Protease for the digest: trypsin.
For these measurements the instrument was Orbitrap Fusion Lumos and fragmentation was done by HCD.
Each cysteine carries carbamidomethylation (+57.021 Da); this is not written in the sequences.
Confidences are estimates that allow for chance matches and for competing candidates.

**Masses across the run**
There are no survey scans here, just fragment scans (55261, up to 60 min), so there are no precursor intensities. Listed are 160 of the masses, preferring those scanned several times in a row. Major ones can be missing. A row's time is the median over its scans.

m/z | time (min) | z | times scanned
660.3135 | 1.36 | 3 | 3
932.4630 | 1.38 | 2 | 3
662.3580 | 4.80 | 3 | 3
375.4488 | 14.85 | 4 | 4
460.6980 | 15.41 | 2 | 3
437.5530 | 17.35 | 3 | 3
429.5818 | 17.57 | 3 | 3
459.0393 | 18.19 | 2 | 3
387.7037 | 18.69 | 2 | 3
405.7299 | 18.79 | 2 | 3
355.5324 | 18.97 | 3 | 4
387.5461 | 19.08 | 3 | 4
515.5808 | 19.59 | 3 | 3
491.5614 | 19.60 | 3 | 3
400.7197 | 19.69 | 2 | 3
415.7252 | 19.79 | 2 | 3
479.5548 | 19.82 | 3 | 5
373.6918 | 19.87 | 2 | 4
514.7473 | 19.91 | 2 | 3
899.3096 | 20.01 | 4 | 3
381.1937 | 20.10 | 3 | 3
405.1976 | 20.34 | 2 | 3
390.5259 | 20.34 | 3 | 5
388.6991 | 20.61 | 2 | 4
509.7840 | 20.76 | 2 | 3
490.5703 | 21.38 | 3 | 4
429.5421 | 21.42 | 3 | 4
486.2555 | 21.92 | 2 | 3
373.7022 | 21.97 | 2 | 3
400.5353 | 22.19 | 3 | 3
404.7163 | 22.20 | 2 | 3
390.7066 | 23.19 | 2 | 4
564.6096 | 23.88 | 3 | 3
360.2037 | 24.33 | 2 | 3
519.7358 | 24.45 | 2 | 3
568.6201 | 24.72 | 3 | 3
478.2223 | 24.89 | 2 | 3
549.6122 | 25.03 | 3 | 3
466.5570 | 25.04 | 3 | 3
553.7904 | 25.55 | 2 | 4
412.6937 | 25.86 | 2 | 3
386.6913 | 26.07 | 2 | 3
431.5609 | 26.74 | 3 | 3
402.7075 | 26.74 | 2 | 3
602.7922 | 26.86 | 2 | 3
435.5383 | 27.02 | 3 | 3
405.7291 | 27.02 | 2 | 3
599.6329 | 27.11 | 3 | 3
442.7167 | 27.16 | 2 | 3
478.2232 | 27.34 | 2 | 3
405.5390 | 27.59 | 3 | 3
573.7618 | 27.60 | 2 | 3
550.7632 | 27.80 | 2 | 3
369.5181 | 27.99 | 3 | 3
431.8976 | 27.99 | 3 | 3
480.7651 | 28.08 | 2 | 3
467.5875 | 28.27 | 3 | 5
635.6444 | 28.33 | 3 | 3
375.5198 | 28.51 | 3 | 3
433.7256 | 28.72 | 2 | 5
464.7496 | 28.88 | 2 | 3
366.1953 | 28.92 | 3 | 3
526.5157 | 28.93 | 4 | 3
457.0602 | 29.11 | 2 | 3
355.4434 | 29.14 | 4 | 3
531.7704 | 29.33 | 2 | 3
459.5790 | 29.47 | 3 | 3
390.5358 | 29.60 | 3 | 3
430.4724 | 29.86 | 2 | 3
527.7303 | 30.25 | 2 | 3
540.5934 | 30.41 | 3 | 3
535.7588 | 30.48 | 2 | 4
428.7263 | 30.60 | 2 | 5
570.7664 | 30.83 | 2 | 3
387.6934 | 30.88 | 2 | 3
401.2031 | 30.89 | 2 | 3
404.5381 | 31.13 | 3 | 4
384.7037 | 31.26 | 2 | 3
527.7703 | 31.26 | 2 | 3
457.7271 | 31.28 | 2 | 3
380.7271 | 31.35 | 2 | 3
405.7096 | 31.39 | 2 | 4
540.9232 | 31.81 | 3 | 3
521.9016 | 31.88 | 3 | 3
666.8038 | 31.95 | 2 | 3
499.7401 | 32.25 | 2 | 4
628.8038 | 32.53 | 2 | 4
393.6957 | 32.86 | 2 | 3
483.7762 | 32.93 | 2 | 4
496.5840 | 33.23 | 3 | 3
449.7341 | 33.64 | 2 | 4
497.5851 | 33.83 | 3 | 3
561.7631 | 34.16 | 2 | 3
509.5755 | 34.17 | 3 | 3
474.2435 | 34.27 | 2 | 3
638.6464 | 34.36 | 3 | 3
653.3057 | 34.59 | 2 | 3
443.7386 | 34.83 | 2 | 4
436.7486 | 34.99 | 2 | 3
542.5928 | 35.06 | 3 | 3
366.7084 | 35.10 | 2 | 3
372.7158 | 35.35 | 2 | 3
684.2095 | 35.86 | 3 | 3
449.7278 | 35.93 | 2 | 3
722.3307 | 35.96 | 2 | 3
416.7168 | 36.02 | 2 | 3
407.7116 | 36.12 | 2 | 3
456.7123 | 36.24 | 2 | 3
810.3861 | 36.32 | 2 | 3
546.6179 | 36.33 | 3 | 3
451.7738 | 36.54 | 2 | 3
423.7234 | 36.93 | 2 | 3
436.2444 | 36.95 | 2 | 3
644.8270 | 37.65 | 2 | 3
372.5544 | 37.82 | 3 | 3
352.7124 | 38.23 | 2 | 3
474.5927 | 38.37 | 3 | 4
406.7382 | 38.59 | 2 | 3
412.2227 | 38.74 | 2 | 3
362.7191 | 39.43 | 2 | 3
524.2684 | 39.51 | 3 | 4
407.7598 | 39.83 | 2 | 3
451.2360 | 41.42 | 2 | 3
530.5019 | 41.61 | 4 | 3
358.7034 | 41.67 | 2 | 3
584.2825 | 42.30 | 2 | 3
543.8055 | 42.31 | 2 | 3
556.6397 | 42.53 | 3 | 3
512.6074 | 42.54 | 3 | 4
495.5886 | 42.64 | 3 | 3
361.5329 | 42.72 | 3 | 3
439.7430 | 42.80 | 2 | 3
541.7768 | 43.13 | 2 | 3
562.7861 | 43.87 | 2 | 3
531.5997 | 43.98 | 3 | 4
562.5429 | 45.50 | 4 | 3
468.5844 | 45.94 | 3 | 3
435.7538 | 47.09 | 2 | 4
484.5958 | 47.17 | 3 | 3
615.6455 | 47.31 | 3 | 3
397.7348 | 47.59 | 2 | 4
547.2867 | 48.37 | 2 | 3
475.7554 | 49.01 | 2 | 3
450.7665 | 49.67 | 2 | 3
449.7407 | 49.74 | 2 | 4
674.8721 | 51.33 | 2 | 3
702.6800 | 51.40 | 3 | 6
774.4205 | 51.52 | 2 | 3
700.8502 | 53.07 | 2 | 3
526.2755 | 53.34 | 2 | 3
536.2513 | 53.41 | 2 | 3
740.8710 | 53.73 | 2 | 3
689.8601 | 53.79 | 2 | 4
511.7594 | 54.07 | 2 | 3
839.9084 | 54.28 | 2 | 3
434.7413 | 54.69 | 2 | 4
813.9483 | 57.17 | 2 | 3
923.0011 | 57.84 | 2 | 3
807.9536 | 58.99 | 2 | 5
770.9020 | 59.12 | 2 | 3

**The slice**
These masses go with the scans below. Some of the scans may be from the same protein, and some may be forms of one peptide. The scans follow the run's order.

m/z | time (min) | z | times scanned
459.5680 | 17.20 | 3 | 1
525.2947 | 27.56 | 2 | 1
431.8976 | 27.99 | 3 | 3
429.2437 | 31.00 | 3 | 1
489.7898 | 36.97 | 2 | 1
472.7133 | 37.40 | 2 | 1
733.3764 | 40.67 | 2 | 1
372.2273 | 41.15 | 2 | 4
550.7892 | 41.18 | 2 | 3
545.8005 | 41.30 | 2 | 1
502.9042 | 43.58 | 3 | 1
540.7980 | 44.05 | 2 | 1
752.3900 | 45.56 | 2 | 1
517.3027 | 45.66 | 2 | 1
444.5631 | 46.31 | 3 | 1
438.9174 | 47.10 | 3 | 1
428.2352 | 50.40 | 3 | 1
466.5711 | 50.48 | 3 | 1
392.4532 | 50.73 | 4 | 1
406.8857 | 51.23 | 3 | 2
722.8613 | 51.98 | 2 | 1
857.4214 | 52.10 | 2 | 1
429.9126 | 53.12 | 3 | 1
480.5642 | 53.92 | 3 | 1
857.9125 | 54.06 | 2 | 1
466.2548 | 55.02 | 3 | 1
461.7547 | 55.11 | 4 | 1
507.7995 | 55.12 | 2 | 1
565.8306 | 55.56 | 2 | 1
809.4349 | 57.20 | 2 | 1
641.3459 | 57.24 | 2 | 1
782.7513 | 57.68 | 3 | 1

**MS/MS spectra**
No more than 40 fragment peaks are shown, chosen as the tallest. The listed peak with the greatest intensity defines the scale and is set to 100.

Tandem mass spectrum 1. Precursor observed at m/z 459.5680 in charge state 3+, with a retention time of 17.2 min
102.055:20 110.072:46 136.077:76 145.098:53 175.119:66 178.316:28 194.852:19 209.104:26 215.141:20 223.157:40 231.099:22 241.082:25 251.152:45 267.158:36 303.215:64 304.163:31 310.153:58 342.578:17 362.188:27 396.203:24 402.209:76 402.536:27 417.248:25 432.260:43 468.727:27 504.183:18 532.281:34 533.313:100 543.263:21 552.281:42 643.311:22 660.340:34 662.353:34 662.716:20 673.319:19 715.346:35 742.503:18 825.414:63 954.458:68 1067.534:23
Fragment annotation: 175.119 (y1 +R), 303.215 (y2 +K), 432.260 (y3 +E), 533.313 (y4 +T), 267.158 (y4^2+), 662.353 (y5 +E), 825.414 (y6 +Y), 954.458 (y7 +E), 1067.534 (y8 +I), 402.209 (y9^3+ +H), 310.153 (b3 +TAH), 552.281 (b5 +IE), 715.346 (b6 +Y), 468.727 (y7-18^2+), 145.098 (a2), 209.104 (internal AH), 223.157 (internal HI-28), 231.099 (internal ET), 251.152 (internal HI), 543.263 (internal HIEY), 102.055 (E immonium), 110.072 (H immonium), 136.077 (Y immonium)
Assignment: TAHIEYETEKR
Estimated confidence: almost certain

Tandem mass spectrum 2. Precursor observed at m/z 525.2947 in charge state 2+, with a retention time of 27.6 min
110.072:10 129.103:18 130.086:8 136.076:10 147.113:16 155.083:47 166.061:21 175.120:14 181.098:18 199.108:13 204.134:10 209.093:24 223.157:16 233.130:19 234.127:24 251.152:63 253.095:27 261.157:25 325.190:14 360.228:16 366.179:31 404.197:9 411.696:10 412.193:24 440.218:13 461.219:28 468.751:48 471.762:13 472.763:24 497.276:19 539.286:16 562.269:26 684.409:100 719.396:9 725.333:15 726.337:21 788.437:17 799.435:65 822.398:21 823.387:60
Fragment annotation: 147.113 (y1 +K), 204.134 (y2 +G), 261.157 (y3 +G), 360.228 (y4 +V), 684.409 (y7 +PNL), 799.435 (y8 +D), 468.751 (y9^2+ +H), 251.152 (b2 +LH), 366.179 (b3 +D), 129.103 (y1-18), 130.086 (y1-17), 223.157 (a2), 253.095 (internal HD), 325.190 (internal PNL), 440.218 (internal DPNL), 110.072 (H immonium)
Assignment: LHDPNLVGGK
Estimated confidence: almost certain

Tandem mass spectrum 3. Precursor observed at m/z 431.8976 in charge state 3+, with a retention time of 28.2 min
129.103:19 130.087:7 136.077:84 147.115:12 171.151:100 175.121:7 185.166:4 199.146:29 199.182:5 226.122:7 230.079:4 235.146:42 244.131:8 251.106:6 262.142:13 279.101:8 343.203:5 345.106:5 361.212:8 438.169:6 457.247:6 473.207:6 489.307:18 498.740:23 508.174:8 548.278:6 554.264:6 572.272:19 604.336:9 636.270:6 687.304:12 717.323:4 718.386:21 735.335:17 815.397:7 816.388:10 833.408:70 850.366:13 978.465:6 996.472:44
Fragment annotation: 147.115 (y1 +K), 262.142 (y2 +D), 361.212 (y3 +V), 489.307 (y4 +K), 604.336 (y5 +D), 718.386 (y6 +N), 833.408 (y7 +D), 996.472 (y8 +Y), 498.740 (y8^2+), 548.278 (y9^2+ +V), 199.146 (b2 +VV), 129.103 (y1-18), 130.087 (y1-17), 244.131 (y2-18), 343.203 (y3-18), 815.397 (y7-18), 816.388 (y7-17), 978.465 (y8-18), 171.151 (a2), 230.079 (internal DN), 251.106 (internal YD-28), 279.101 (internal YD), 345.106 (internal DND), 457.247 (internal NDKV), 473.207 (internal DNDK), 508.174 (internal YDND), 136.077 (Y immonium)
Assignment: VVVYDNDKVDK
Estimated confidence: almost certain

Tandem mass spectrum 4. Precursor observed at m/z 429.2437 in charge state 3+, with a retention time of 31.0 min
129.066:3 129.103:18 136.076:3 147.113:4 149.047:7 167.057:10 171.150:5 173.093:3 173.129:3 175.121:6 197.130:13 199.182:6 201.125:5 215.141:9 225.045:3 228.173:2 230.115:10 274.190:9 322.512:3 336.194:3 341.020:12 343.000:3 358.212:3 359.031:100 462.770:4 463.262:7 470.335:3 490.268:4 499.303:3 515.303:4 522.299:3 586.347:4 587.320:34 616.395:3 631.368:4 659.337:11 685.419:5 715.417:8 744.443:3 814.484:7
Fragment annotation: 175.121 (y1 +R), 274.190 (y2 +V), 490.268 (y4 +SE), 587.320 (y5 +P), 715.417 (y6 +K), 358.212 (y6^2+), 814.484 (y7 +V), 522.299 (y9^2+ +TQ), 462.770 (y8-18^2+), 463.262 (y8-17^2+), 215.141 (a2)
Assignment: EITQVKPSEVR
Estimated confidence: almost certain

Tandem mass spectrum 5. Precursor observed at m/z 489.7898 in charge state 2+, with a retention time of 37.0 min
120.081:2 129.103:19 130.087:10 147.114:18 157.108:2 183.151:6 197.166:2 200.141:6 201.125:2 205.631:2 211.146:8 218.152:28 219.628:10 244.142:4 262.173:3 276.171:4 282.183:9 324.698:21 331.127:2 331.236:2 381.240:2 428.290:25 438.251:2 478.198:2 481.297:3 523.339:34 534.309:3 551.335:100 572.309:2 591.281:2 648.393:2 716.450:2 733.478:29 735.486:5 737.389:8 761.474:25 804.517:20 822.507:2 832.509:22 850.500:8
Fragment annotation: 147.114 (y1 +K), 737.389 (y6), 572.309 (b5), 129.103 (y1-18), 130.087 (y1-17), 120.081 (F immonium)
Assignment: KITNDFIK
Estimated confidence: highly likely

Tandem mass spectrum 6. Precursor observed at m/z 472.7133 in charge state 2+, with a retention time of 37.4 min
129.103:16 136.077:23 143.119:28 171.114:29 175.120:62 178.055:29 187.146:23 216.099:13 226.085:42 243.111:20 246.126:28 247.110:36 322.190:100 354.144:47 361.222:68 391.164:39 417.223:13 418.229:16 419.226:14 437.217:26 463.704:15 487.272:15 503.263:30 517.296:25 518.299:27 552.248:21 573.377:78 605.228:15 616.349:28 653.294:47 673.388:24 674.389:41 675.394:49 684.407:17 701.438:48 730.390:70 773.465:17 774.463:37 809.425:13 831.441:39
Fragment annotation: 175.120 (y1 +R), 322.190 (y2 +F), 437.217 (y3 +D), 552.248 (y4 +D), 653.294 (y5 +T), 605.228 (b5-18), 463.704 (prec-18^2+), 136.077 (Y immonium)
Assignment: QYTDDFR
Estimated confidence: almost certain

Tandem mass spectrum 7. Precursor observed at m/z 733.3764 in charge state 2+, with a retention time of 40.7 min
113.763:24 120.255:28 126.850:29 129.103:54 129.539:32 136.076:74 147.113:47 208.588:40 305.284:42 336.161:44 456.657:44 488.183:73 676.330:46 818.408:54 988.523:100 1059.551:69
Fragment annotation: 147.113 (y1 +K), 676.330 (y6), 818.408 (y8 +AA), 988.523 (y10 +GL), 1059.551 (y11 +A), 336.161 (b3 +TAY), 129.103 (y1-18), 136.076 (Y immonium)
Assignment: TAYAAGLAAQNASEK
Estimated confidence: highly likely

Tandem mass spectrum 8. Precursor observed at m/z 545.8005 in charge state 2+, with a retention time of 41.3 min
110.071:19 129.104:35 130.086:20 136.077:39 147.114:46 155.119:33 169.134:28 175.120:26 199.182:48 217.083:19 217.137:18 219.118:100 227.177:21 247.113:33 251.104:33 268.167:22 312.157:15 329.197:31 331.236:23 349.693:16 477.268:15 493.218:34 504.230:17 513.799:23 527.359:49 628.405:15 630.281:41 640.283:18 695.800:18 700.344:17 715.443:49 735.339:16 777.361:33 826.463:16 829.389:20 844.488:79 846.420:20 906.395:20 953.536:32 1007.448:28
Fragment annotation: 147.114 (y1 +K), 331.236 (y3 +AI), 527.359 (y5 +PV), 628.405 (y6 +T), 715.443 (y7 +S), 844.488 (y8 +E), 247.113 (b2 +M(+15.99)V), 129.104 (y1-18), 130.086 (y1-17), 826.463 (y8-18), 312.157 (b3-64), 219.118 (a2), 513.799 (prec-64^2+), 268.167 (internal PVA)
Assignment: M(+15.99)VESTPVAIK
Estimated confidence: almost certain

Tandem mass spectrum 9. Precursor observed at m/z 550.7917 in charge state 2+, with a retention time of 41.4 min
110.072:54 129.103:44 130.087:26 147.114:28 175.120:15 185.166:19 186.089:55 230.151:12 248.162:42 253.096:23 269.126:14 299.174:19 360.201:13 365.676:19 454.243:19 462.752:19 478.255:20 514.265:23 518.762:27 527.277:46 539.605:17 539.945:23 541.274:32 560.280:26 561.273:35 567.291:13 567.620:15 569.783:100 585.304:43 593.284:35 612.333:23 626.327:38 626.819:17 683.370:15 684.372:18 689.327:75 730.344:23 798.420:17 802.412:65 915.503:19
Fragment annotation: 175.120 (y1 +R), 360.201 (y3 +GQ), 560.280 (y5 +AQ(+0.98)), 689.327 (y6 +E), 802.412 (y7 +L), 915.503 (y8 +I), 186.089 (b2 +AN), 299.174 (b3 +I), 612.333 (b6 +LEA), 798.420 (b8 +Q(+0.98)G)
Assignment: ANILEAQ(+0.98)GQR
Estimated confidence: highly likely

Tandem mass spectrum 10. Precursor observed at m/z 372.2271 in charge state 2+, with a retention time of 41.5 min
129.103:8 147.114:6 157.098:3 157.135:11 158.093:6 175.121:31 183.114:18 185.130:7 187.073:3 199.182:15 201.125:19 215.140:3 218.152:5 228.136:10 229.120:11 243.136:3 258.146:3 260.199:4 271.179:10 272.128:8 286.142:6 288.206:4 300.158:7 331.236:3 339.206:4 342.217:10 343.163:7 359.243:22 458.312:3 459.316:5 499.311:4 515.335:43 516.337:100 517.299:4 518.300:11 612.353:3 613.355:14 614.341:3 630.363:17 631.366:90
Fragment annotation: 175.121 (y1 +R), 288.206 (y2 +I), 359.243 (y3 +A), 458.312 (y4 +V), 515.335 (y5 +G), 630.363 (y6 +D), 229.120 (b2 +LD), 286.142 (b3 +G), 158.093 (y1-17), 271.179 (y2-17), 342.217 (y3-17), 612.353 (y6-18), 201.125 (a2), 258.146 (a3), 228.136 (internal GVA), 272.128 (internal DGV), 343.163 (internal DGVA)
Assignment: LDGVAIR
Estimated confidence: almost certain

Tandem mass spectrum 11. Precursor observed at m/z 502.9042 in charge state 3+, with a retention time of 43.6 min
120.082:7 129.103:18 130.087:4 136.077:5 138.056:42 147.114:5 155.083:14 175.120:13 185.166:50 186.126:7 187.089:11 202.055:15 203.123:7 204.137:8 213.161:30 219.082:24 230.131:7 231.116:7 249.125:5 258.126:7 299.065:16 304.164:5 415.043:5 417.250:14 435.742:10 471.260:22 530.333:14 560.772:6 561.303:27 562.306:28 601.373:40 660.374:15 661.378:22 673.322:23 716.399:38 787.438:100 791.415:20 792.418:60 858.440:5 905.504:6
Fragment annotation: 147.114 (y1 +K), 204.137 (y2 +G), 673.322 (y6), 858.440 (y8 +GK), 560.772 (y10^2+ +FD), 258.126 (b2 +AW), 129.103 (y1-18), 130.087 (y1-17), 186.126 (y2-18), 230.131 (a2), 120.082 (F immonium)
Assignment: AWEFDGKPEENGK
Estimated confidence: highly likely
Another precursor seems to contribute: VIMVGSGGVGK (2+), giving 213.161 (b2), 417.250 (y5), 561.303 (y7), 660.374 (y8), 791.415 (y9)

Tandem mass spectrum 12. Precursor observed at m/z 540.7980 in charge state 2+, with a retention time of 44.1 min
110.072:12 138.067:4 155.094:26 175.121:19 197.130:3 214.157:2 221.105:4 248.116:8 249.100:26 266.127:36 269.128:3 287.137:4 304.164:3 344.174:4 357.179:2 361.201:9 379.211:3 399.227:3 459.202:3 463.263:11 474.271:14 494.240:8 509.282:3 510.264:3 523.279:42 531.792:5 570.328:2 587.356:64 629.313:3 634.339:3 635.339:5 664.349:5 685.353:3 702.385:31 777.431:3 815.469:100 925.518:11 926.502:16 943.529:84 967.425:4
Fragment annotation: 175.121 (y1 +R), 304.164 (y2 +E), 474.271 (y4 +GI), 587.356 (y5 +L), 702.385 (y6 +D), 815.469 (y7 +L), 943.529 (y8 +Q), 266.127 (b2 +HQ), 379.211 (b3 +L), 494.240 (b4 +D), 664.349 (b6 +LG), 777.431 (b7 +I), 287.137 (y2-17), 570.328 (y5-17), 685.353 (y6-17), 925.518 (y8-18), 926.502 (y8-17), 463.263 (y8-18^2+), 248.116 (b2-18), 249.100 (b2-17), 361.201 (b3-18), 531.792 (prec-18^2+), 357.179 (internal QLD), 399.227 (internal LDLG), 110.072 (H immonium)
Assignment: HQLDLGIER
Estimated confidence: almost certain

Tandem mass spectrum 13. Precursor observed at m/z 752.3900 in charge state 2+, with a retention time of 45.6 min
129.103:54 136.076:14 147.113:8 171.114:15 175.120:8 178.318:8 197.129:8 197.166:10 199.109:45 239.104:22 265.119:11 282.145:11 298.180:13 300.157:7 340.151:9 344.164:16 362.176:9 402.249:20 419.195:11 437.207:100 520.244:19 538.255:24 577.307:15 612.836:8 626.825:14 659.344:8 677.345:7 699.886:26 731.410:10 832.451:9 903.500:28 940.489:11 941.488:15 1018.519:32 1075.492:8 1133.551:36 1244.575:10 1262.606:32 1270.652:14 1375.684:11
Fragment annotation: 175.120 (y1 +R), 402.249 (y3 +LN), 731.410 (y6 +TLD), 832.451 (y7 +T), 903.500 (y8 +A), 1018.519 (y9 +D), 1133.551 (y10 +N(+0.98)), 1262.606 (y11 +E), 1375.684 (y12 +I), 1244.575 (y11-18)
Assignment: KIEN(+0.98)DATTLDLNR
Estimated confidence: almost certain

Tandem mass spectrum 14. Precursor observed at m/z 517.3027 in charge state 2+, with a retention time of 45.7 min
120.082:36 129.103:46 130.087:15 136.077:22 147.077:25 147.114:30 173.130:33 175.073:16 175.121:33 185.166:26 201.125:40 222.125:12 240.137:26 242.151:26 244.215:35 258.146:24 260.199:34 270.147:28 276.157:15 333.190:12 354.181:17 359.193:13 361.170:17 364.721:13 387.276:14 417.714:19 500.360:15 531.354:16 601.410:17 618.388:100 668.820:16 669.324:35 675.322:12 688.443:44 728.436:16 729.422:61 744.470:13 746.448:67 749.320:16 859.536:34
Fragment annotation: 147.114 (y1 +K), 260.199 (y2 +L), 531.354 (y5 +TGI), 618.388 (y6 +S), 746.448 (y7 +Q), 859.536 (y8 +L), 175.073 (b2 +SS), 129.103 (y1-18), 130.087 (y1-17), 728.436 (y7-18), 729.422 (y7-17), 364.721 (y7-18^2+), 270.147 (b3-18), 147.077 (a2), 173.130 (internal SL-28), 201.125 (internal SL), 242.151 (internal LQ), 359.193 (internal STGI)
Assignment: SSLQSTGILK
Estimated confidence: almost certain

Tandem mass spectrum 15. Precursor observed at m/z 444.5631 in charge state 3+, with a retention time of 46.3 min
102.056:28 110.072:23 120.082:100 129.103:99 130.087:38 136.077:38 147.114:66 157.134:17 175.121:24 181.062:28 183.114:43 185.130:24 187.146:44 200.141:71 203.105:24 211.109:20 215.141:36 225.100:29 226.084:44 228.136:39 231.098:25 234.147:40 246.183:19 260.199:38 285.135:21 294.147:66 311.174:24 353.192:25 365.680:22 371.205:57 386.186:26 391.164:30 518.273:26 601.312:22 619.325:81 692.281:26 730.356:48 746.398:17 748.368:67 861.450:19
Fragment annotation: 147.114 (y1 +K), 234.147 (y2 +S), 371.205 (y3 +H), 518.273 (y4 +F), 619.325 (y5 +T), 748.368 (y6 +E), 861.450 (y7 +L), 129.103 (y1-18), 130.087 (y1-17), 353.192 (y3-18), 601.312 (y5-18), 730.356 (y6-18), 365.680 (y6-18^2+), 226.084 (b2-18), 102.056 (a1), 200.141 (internal NI-28), 203.105 (internal ET-28), 225.100 (internal HS), 228.136 (internal NI), 231.098 (internal ET), 285.135 (internal FH), 386.186 (internal TFH), 110.072 (H immonium), 120.082 (F immonium)
Assignment: ENINLETFHSK
Estimated confidence: almost certain

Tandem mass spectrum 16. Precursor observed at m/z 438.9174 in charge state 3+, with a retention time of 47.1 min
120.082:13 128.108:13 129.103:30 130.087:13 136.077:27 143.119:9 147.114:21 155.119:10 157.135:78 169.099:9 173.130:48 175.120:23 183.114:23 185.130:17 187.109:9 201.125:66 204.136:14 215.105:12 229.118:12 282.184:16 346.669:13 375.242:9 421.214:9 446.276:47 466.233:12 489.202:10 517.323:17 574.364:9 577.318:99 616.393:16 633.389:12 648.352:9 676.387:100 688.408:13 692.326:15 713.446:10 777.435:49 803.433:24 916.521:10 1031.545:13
Fragment annotation: 147.114 (y1 +K), 574.364 (y5), 688.408 (y6 +N), 803.433 (y7 +D), 916.521 (y8 +L), 1031.545 (y9 +D), 185.130 (b2 +AI), 129.103 (y1-18), 130.087 (y1-17), 157.135 (a2)
Assignment: AIVDLDNGKIEK
Estimated confidence: almost certain

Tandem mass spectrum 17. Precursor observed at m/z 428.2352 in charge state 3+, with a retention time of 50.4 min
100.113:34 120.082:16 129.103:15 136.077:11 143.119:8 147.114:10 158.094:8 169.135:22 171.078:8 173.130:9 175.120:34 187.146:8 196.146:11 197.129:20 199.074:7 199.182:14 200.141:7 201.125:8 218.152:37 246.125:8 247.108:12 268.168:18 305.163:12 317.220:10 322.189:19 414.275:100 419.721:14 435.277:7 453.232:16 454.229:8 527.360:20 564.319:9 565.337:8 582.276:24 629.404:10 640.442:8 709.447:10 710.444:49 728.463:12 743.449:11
Fragment annotation: 175.120 (y1 +R), 322.189 (y2 +F), 453.232 (y3 +M), 582.276 (y4 +E), 158.094 (y1-17), 305.163 (y2-17), 120.082 (F immonium)
Assignment: KTTVTGIEMFR
Estimated confidence: highly likely

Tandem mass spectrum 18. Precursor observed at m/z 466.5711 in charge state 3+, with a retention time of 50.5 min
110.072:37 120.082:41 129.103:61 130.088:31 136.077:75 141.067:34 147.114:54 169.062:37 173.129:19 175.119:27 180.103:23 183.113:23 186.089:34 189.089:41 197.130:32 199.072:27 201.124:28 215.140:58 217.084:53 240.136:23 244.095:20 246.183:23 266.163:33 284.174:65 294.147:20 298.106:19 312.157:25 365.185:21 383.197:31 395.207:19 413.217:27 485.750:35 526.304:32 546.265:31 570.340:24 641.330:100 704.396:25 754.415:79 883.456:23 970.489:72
Fragment annotation: 147.114 (y1 +K), 284.174 (y2 +H), 413.217 (y3 +E), 526.304 (y4 +L), 641.330 (y5 +D), 754.415 (y6 +L), 883.456 (y7 +E), 970.489 (y8 +S), 485.750 (y8^2+), 186.089 (b2 +AN), 129.103 (y1-18), 130.088 (y1-17), 266.163 (y2-18), 395.207 (y3-18), 169.062 (b2-17), 298.106 (b3-17), 173.129 (internal LS-28), 183.113 (internal LS-18), 189.089 (internal SE-28), 199.072 (internal SE-18), 201.124 (internal LS), 217.084 (internal SE), 244.095 (internal NE), 110.072 (H immonium)
Assignment: ANELSELDLEHK
Estimated confidence: almost certain

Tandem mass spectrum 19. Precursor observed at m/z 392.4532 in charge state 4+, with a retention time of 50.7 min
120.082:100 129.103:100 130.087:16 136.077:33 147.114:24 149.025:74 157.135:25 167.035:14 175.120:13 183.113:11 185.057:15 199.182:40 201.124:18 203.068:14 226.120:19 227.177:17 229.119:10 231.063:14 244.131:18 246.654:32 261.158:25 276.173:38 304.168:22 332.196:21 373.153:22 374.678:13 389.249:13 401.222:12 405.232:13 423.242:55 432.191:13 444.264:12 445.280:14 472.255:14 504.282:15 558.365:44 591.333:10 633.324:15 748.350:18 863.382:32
Fragment annotation: 147.114 (y1 +K), 261.158 (y2 +N), 389.249 (y3 +K), 504.282 (y4 +D), 633.324 (y5 +E), 748.350 (y6 +D), 374.678 (y6^2+), 863.382 (y7 +D), 432.191 (y7^2+), 276.173 (b2 +FK), 423.242 (b3 +F), 591.333 (b5 +PA), 129.103 (y1-18), 130.087 (y1-17), 244.131 (y2-17), 405.232 (b3-18), 401.222 (b7-18^2+), 201.124 (internal LD-28), 203.068 (internal DD-28), 229.119 (internal LD), 231.063 (internal DD), 444.264 (internal KFPA), 120.082 (F immonium)
Assignment: FKFPALDDEDKNK
Estimated confidence: almost certain

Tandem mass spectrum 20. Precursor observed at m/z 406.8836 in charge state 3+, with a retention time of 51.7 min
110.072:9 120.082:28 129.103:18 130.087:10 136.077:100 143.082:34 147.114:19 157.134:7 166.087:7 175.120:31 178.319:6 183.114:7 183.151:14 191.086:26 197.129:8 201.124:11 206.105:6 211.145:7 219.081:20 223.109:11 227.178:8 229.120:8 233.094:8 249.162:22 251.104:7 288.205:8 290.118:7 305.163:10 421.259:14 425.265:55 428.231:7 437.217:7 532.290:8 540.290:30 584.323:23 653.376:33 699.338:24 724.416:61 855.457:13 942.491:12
Fragment annotation: 175.120 (y1 +R), 288.205 (y2 +I), 425.265 (y3 +H), 540.290 (y4 +D), 653.376 (y5 +L), 724.416 (y6 +A), 855.457 (y7 +M), 428.231 (y7^2+), 942.491 (y8 +S), 249.162 (a2), 191.086 (internal SM-28), 201.124 (internal LD-28), 219.081 (internal SM), 223.109 (internal YS-28), 229.120 (internal LD), 233.094 (internal YS-18), 251.104 (internal YS), 290.118 (internal SMA), 437.217 (internal ALDH), 110.072 (H immonium), 136.077 (Y immonium)
Assignment: LYSMALDHIR
Estimated confidence: almost certain

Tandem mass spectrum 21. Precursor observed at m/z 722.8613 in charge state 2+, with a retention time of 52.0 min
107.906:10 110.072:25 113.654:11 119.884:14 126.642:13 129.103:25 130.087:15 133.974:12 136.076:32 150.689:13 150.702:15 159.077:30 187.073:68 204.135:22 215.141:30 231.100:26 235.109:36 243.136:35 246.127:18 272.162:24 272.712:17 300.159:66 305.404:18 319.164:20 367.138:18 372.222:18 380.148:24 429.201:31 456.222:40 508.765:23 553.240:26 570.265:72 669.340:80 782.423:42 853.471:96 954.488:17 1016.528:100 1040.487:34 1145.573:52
Fragment annotation: 204.135 (y2 +GK), 319.164 (y3 +N(+0.98)), 456.222 (y4 +H), 570.265 (y5 +N), 669.340 (y6 +V), 782.423 (y7 +I), 853.471 (y8 +A), 1016.528 (y9 +Y), 508.765 (y9^2+), 1145.573 (y10 +E), 187.073 (b2 +DA), 300.159 (b3 +L), 429.201 (b4 +E), 129.103 (y1-18), 130.087 (y1-17), 553.240 (y5-17), 159.077 (a2), 272.162 (a3), 215.141 (internal LE-28), 235.109 (internal YA), 243.136 (internal LE), 367.138 (internal NHN(+0.98)), 110.072 (H immonium), 136.076 (Y immonium)
Assignment: DALEYAIVNHN(+0.98)GK
Estimated confidence: almost certain

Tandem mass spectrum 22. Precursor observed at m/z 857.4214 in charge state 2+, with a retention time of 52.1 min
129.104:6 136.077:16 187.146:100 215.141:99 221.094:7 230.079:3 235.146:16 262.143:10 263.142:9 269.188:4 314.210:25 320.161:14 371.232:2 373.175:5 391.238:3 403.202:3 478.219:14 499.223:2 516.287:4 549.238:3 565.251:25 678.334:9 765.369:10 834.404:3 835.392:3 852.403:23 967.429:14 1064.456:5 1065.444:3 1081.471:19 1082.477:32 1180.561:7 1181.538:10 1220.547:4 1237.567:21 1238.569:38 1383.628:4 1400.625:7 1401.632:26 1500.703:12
Fragment annotation: 262.143 (y2 +DK), 478.219 (y4 +SE), 565.251 (y5 +S), 678.334 (y6 +L), 765.369 (y7 +S), 852.403 (y8 +S), 967.429 (y9 +D), 1081.471 (y10 +N), 1237.567 (y12 +GV), 1400.625 (y13 +Y), 215.141 (b2 +TI), 314.210 (b3 +V), 129.104 (y1-18), 373.175 (y3-18), 1064.456 (y10-17), 1220.547 (y12-17), 516.287 (b5-18), 187.146 (a2), 221.094 (internal YG), 230.079 (internal ND), 235.146 (internal VY-28), 263.142 (internal VY), 320.161 (internal VYG), 136.077 (Y immonium)
Assignment: TIVYGVNDSSLSSEDK
Estimated confidence: almost certain

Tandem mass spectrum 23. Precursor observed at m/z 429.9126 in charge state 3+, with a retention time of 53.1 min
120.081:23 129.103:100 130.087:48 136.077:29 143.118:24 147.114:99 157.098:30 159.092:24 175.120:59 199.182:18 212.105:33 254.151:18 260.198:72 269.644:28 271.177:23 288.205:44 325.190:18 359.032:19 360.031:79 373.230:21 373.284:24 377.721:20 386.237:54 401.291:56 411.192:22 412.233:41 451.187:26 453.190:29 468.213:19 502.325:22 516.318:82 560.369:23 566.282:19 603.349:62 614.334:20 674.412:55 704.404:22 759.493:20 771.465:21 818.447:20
Fragment annotation: 175.120 (y1 +R), 288.205 (y2 +I), 401.291 (y3 +I), 516.318 (y4 +D), 603.349 (y5 +S), 704.404 (y6 +T), 818.447 (y7 +N), 373.230 (b3 +MKL), 271.177 (y2-17), 325.190 (internal LPN)
Assignment: MKLPNTSDIIR
Estimated confidence: almost certain

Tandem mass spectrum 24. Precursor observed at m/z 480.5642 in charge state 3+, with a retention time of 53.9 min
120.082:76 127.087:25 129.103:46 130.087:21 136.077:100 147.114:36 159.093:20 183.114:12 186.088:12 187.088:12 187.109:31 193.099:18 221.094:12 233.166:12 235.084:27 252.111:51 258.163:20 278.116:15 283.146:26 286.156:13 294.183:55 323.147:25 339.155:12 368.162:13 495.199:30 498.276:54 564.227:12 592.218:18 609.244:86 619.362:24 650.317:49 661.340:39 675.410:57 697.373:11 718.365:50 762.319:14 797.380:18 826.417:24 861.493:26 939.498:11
Fragment annotation: 147.114 (y1 +K), 294.183 (y2 +F), 498.276 (y4 +GF), 661.340 (y5 +Y), 718.365 (y6 +G), 252.111 (b2 +NH), 323.147 (b3 +A), 495.199 (b5 +DG), 609.244 (b6 +N), 129.103 (y1-18), 130.087 (y1-17), 235.084 (b2-17), 592.218 (b6-17), 762.319 (b8-17), 193.099 (internal GY-28), 221.094 (internal GY), 278.116 (internal GYG), 368.162 (internal YGF), 120.082 (F immonium), 136.077 (Y immonium)
Assignment: NHADGNLGYGFFK
Estimated confidence: almost certain

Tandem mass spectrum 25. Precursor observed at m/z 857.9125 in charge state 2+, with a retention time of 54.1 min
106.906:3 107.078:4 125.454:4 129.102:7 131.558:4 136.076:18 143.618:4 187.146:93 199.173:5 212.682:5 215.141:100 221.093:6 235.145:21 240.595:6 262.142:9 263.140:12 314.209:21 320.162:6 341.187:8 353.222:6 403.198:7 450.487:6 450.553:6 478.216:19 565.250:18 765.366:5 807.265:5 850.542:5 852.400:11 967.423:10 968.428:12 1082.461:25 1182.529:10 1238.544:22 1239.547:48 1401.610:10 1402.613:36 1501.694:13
Relative to scan 22, the neutral mass is about 0.98 Da heavier. Recurring here: that scan's b2, b3, y2, y4, y5, y7, y8 and y9. Shifted by that mass: that scan's y10 to 1082.461, y12 to 1238.544, y13 to 1401.610.
Fragment annotation: 262.142 (y2 +DK), 478.216 (y4 +SE), 565.250 (y5 +S), 765.366 (y7 +SL), 852.400 (y8 +S), 967.423 (y9 +D), 1082.461 (y10 +N(+0.98)), 1238.544 (y12 +GV), 1401.610 (y13 +Y), 215.141 (b2 +TI), 314.209 (b3 +V), 129.102 (y1-18), 187.146 (a2), 221.093 (internal YG), 235.145 (internal VY-28), 263.140 (internal VY), 320.162 (internal VYG), 136.076 (Y immonium), 968.428 (y9 iso1)
Assignment: TIVYGVN(+0.98)DSSLSSEDK
Estimated confidence: almost certain

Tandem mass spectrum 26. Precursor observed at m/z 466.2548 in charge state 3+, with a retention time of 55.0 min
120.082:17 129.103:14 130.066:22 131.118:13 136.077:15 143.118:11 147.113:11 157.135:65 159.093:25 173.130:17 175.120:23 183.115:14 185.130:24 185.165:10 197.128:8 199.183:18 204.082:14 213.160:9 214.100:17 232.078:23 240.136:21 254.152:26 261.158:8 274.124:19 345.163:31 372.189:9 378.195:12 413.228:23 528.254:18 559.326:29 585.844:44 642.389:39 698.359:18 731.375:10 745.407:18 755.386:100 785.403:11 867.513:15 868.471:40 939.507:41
Fragment annotation: 175.120 (y1 +R), 413.228 (y3 +TH), 528.254 (y4 +D), 698.359 (y6 +GL), 755.386 (y7 +G), 378.195 (y7^2+), 868.471 (y8 +I), 939.507 (y9 +A), 185.130 (b2 +AI), 157.135 (a2), 204.082 (internal CA-28), 232.078 (internal CA), 274.124 (internal LC), 345.163 (internal LCA)
Assignment: AILCAIGGLDTHR
Estimated confidence: almost certain

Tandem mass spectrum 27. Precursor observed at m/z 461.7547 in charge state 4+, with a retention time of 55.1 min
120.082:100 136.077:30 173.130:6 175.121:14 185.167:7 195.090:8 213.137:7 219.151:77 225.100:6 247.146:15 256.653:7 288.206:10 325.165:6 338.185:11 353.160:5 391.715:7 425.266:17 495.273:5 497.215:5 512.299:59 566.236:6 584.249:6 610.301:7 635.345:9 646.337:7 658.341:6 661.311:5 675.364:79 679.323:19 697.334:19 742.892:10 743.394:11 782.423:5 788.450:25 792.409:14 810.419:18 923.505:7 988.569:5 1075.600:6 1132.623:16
Fragment annotation: 175.121 (y1 +R), 288.206 (y2 +L), 425.266 (y3 +H), 213.137 (y3^2+), 512.299 (y4 +S), 256.653 (y4^2+), 675.364 (y5 +Y), 338.185 (y5^2+), 788.450 (y6 +L), 988.569 (y8 +SL), 1075.600 (y9 +S), 1132.623 (y10 +G), 635.345 (y11^2+ +H), 742.892 (y14^2+ +SAG), 247.146 (b2 +FV), 495.273 (y4-17), 658.341 (y5-17), 219.151 (a2), 195.090 (internal GH), 225.100 (internal SH), 353.160 (internal SAGH), 120.082 (F immonium), 136.077 (Y immonium), 743.394 (y14^2+ iso1)
Assignment: FVLSAGHGSSLLYSHLR
Estimated confidence: almost certain

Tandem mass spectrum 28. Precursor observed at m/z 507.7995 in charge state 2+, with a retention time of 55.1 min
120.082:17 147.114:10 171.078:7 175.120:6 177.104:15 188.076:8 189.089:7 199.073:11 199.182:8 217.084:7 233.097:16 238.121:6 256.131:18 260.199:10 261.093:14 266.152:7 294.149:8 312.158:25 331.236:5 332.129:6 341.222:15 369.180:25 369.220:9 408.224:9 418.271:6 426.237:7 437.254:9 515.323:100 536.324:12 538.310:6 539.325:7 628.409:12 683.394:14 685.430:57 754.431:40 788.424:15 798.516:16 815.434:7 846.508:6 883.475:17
Fragment annotation: 147.114 (y1 +K), 260.199 (y2 +I), 331.236 (y3 +A), 418.271 (y4 +S), 515.323 (y5 +P), 628.409 (y6 +L), 685.430 (y7 +G), 798.516 (y8 +L), 217.084 (b2 +ES), 199.073 (b2-18), 312.158 (b3-18), 369.180 (b4-18), 189.089 (a2), 238.121 (internal PSA-18), 256.131 (internal PSA)
Assignment: ESLGLPSAIK
Estimated confidence: almost certain

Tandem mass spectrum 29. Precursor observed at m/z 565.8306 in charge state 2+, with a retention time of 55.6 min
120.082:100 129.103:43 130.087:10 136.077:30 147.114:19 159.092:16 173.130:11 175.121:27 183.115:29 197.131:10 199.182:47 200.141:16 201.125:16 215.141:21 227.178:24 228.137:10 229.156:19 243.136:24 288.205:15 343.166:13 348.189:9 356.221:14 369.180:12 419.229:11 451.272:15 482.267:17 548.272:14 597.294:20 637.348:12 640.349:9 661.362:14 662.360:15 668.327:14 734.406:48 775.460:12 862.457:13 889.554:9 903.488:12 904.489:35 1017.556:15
Fragment annotation: 147.114 (y1 +K), 348.189 (y3 +NS), 419.229 (y4 +A), 548.272 (y5 +E), 661.362 (y6 +I), 903.488 (y8 +EI), 227.178 (b2 +IL), 356.221 (b3 +E), 129.103 (y1-18), 130.087 (y1-17), 199.182 (a2), 662.360 (y6 iso1), 904.489 (y8 iso1)
Assignment: ILEIIEANSK at M+1
Estimated confidence: almost certain

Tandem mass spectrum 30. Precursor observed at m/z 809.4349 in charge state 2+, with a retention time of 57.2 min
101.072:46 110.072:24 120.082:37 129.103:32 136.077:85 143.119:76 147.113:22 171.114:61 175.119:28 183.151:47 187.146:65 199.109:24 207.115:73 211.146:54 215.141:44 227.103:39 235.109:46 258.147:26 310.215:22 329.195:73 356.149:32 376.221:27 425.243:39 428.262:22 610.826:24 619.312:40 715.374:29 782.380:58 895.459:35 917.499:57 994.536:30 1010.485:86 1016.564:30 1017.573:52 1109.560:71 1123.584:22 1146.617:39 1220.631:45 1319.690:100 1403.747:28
Fragment annotation: 147.113 (y1 +K), 376.221 (y3 +TQ), 619.312 (y5 +NE), 782.380 (y6 +Y), 895.459 (y7 +I), 1010.485 (y8 +D), 1109.560 (y9 +V), 1319.690 (y11 +PL), 171.114 (b2 +GL), 129.103 (y1-18), 258.147 (y2-17), 715.374 (y12-18^2+), 143.119 (a2), 310.215 (internal PLV), 425.243 (internal PLVD), 101.072 (Q immonium), 136.077 (Y immonium)
Assignment: GLQPLVDIYNETQK
Estimated confidence: almost certain

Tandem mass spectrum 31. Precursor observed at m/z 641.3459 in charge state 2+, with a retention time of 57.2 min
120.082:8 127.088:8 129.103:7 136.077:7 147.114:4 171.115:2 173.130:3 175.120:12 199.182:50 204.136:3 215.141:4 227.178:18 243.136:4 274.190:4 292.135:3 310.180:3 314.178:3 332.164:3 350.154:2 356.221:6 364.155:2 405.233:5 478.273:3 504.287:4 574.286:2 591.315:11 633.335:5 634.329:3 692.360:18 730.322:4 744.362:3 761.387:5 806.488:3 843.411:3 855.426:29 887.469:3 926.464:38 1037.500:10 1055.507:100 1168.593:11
Fragment annotation: 175.120 (y1 +R), 274.190 (y2 +V), 405.233 (y3 +M), 591.315 (y4 +W), 692.360 (y5 +T), 855.426 (y6 +Y), 926.464 (y7 +A), 1055.507 (y8 +E), 1168.593 (y9 +I), 227.178 (b2 +II), 356.221 (b3 +E), 574.286 (y4-17), 1037.500 (y8-18), 199.182 (a2), 215.141 (internal IE-28), 243.136 (internal IE), 364.155 (internal EAY), 136.077 (Y immonium)
Assignment: IIEAYTWMVR
Estimated confidence: highly likely

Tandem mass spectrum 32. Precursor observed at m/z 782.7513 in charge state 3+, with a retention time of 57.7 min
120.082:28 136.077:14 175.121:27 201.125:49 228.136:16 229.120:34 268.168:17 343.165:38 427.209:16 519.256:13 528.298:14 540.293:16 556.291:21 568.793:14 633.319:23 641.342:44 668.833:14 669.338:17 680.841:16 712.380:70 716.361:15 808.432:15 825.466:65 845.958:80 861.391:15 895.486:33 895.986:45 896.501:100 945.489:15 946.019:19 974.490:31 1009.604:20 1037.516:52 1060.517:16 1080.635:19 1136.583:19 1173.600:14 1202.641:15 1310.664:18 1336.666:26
Fragment annotation: 808.432 (y8), 945.489 (y9 +H), 1060.517 (y10 +D), 1173.600 (y11 +L), 1310.664 (y12 +H), 712.380 (y13^2+ +L), 845.958 (y16^2+ +PVA), 895.486 (y17^2+ +V), 946.019 (y18^2+ +T), 229.120 (b2 +DL), 343.165 (b3 +N), 201.125 (a2), 268.168 (internal PVA), 120.082 (F immonium), 895.986 (y17^2+ iso1)
Assignment: DLNITVPVALHLDHGSFEGALK
Estimated confidence: highly likely
Another precursor seems to contribute: LSFAHPPSAEVEAIALATLHDR (3+), giving 175.121 (y1), 427.209 (y3), 540.293 (y4), 556.291 (b5), 641.342 (y5), 825.466 (y7), 896.501 (y8), 1037.516 (b10), 1136.583 (b11), 1336.666 (b13)

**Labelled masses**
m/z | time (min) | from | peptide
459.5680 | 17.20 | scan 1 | TAHIEYETEKR
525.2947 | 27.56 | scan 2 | LHDPNLVGGK
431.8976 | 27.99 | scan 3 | VVVYDNDKVDK
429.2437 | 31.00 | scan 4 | EITQVKPSEVR
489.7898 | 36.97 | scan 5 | KITNDFIK
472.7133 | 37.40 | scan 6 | QYTDDFR
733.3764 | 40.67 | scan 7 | TAYAAGLAAQNASEK
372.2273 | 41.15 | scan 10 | LDGVAIR
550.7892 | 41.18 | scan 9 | ANILEAQ(+0.98)GQR
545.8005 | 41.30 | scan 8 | M(+15.99)VESTPVAIK
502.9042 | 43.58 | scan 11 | AWEFDGKPEENGK
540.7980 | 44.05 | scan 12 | HQLDLGIER
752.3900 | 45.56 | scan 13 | KIEN(+0.98)DATTLDLNR
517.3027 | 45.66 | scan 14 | SSLQSTGILK
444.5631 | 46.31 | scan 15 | ENINLETFHSK
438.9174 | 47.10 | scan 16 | AIVDLDNGKIEK
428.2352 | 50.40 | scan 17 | KTTVTGIEMFR
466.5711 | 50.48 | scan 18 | ANELSELDLEHK
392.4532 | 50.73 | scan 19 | FKFPALDDEDKNK
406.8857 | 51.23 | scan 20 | LYSMALDHIR
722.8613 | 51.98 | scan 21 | DALEYAIVNHN(+0.98)GK
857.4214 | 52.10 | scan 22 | TIVYGVNDSSLSSEDK
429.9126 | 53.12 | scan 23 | MKLPNTSDIIR
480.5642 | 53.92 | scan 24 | NHADGNLGYGFFK
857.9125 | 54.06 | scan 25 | TIVYGVN(+0.98)DSSLSSEDK
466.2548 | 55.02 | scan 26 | AILCAIGGLDTHR
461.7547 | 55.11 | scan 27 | FVLSAGHGSSLLYSHLR
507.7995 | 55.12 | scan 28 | ESLGLPSAIK
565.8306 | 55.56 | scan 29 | ILEIIEANSK at M+1
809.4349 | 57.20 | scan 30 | GLQPLVDIYNETQK
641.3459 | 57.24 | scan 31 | IIEAYTWMVR
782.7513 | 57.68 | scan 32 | DLNITVPVALHLDHGSFEGALK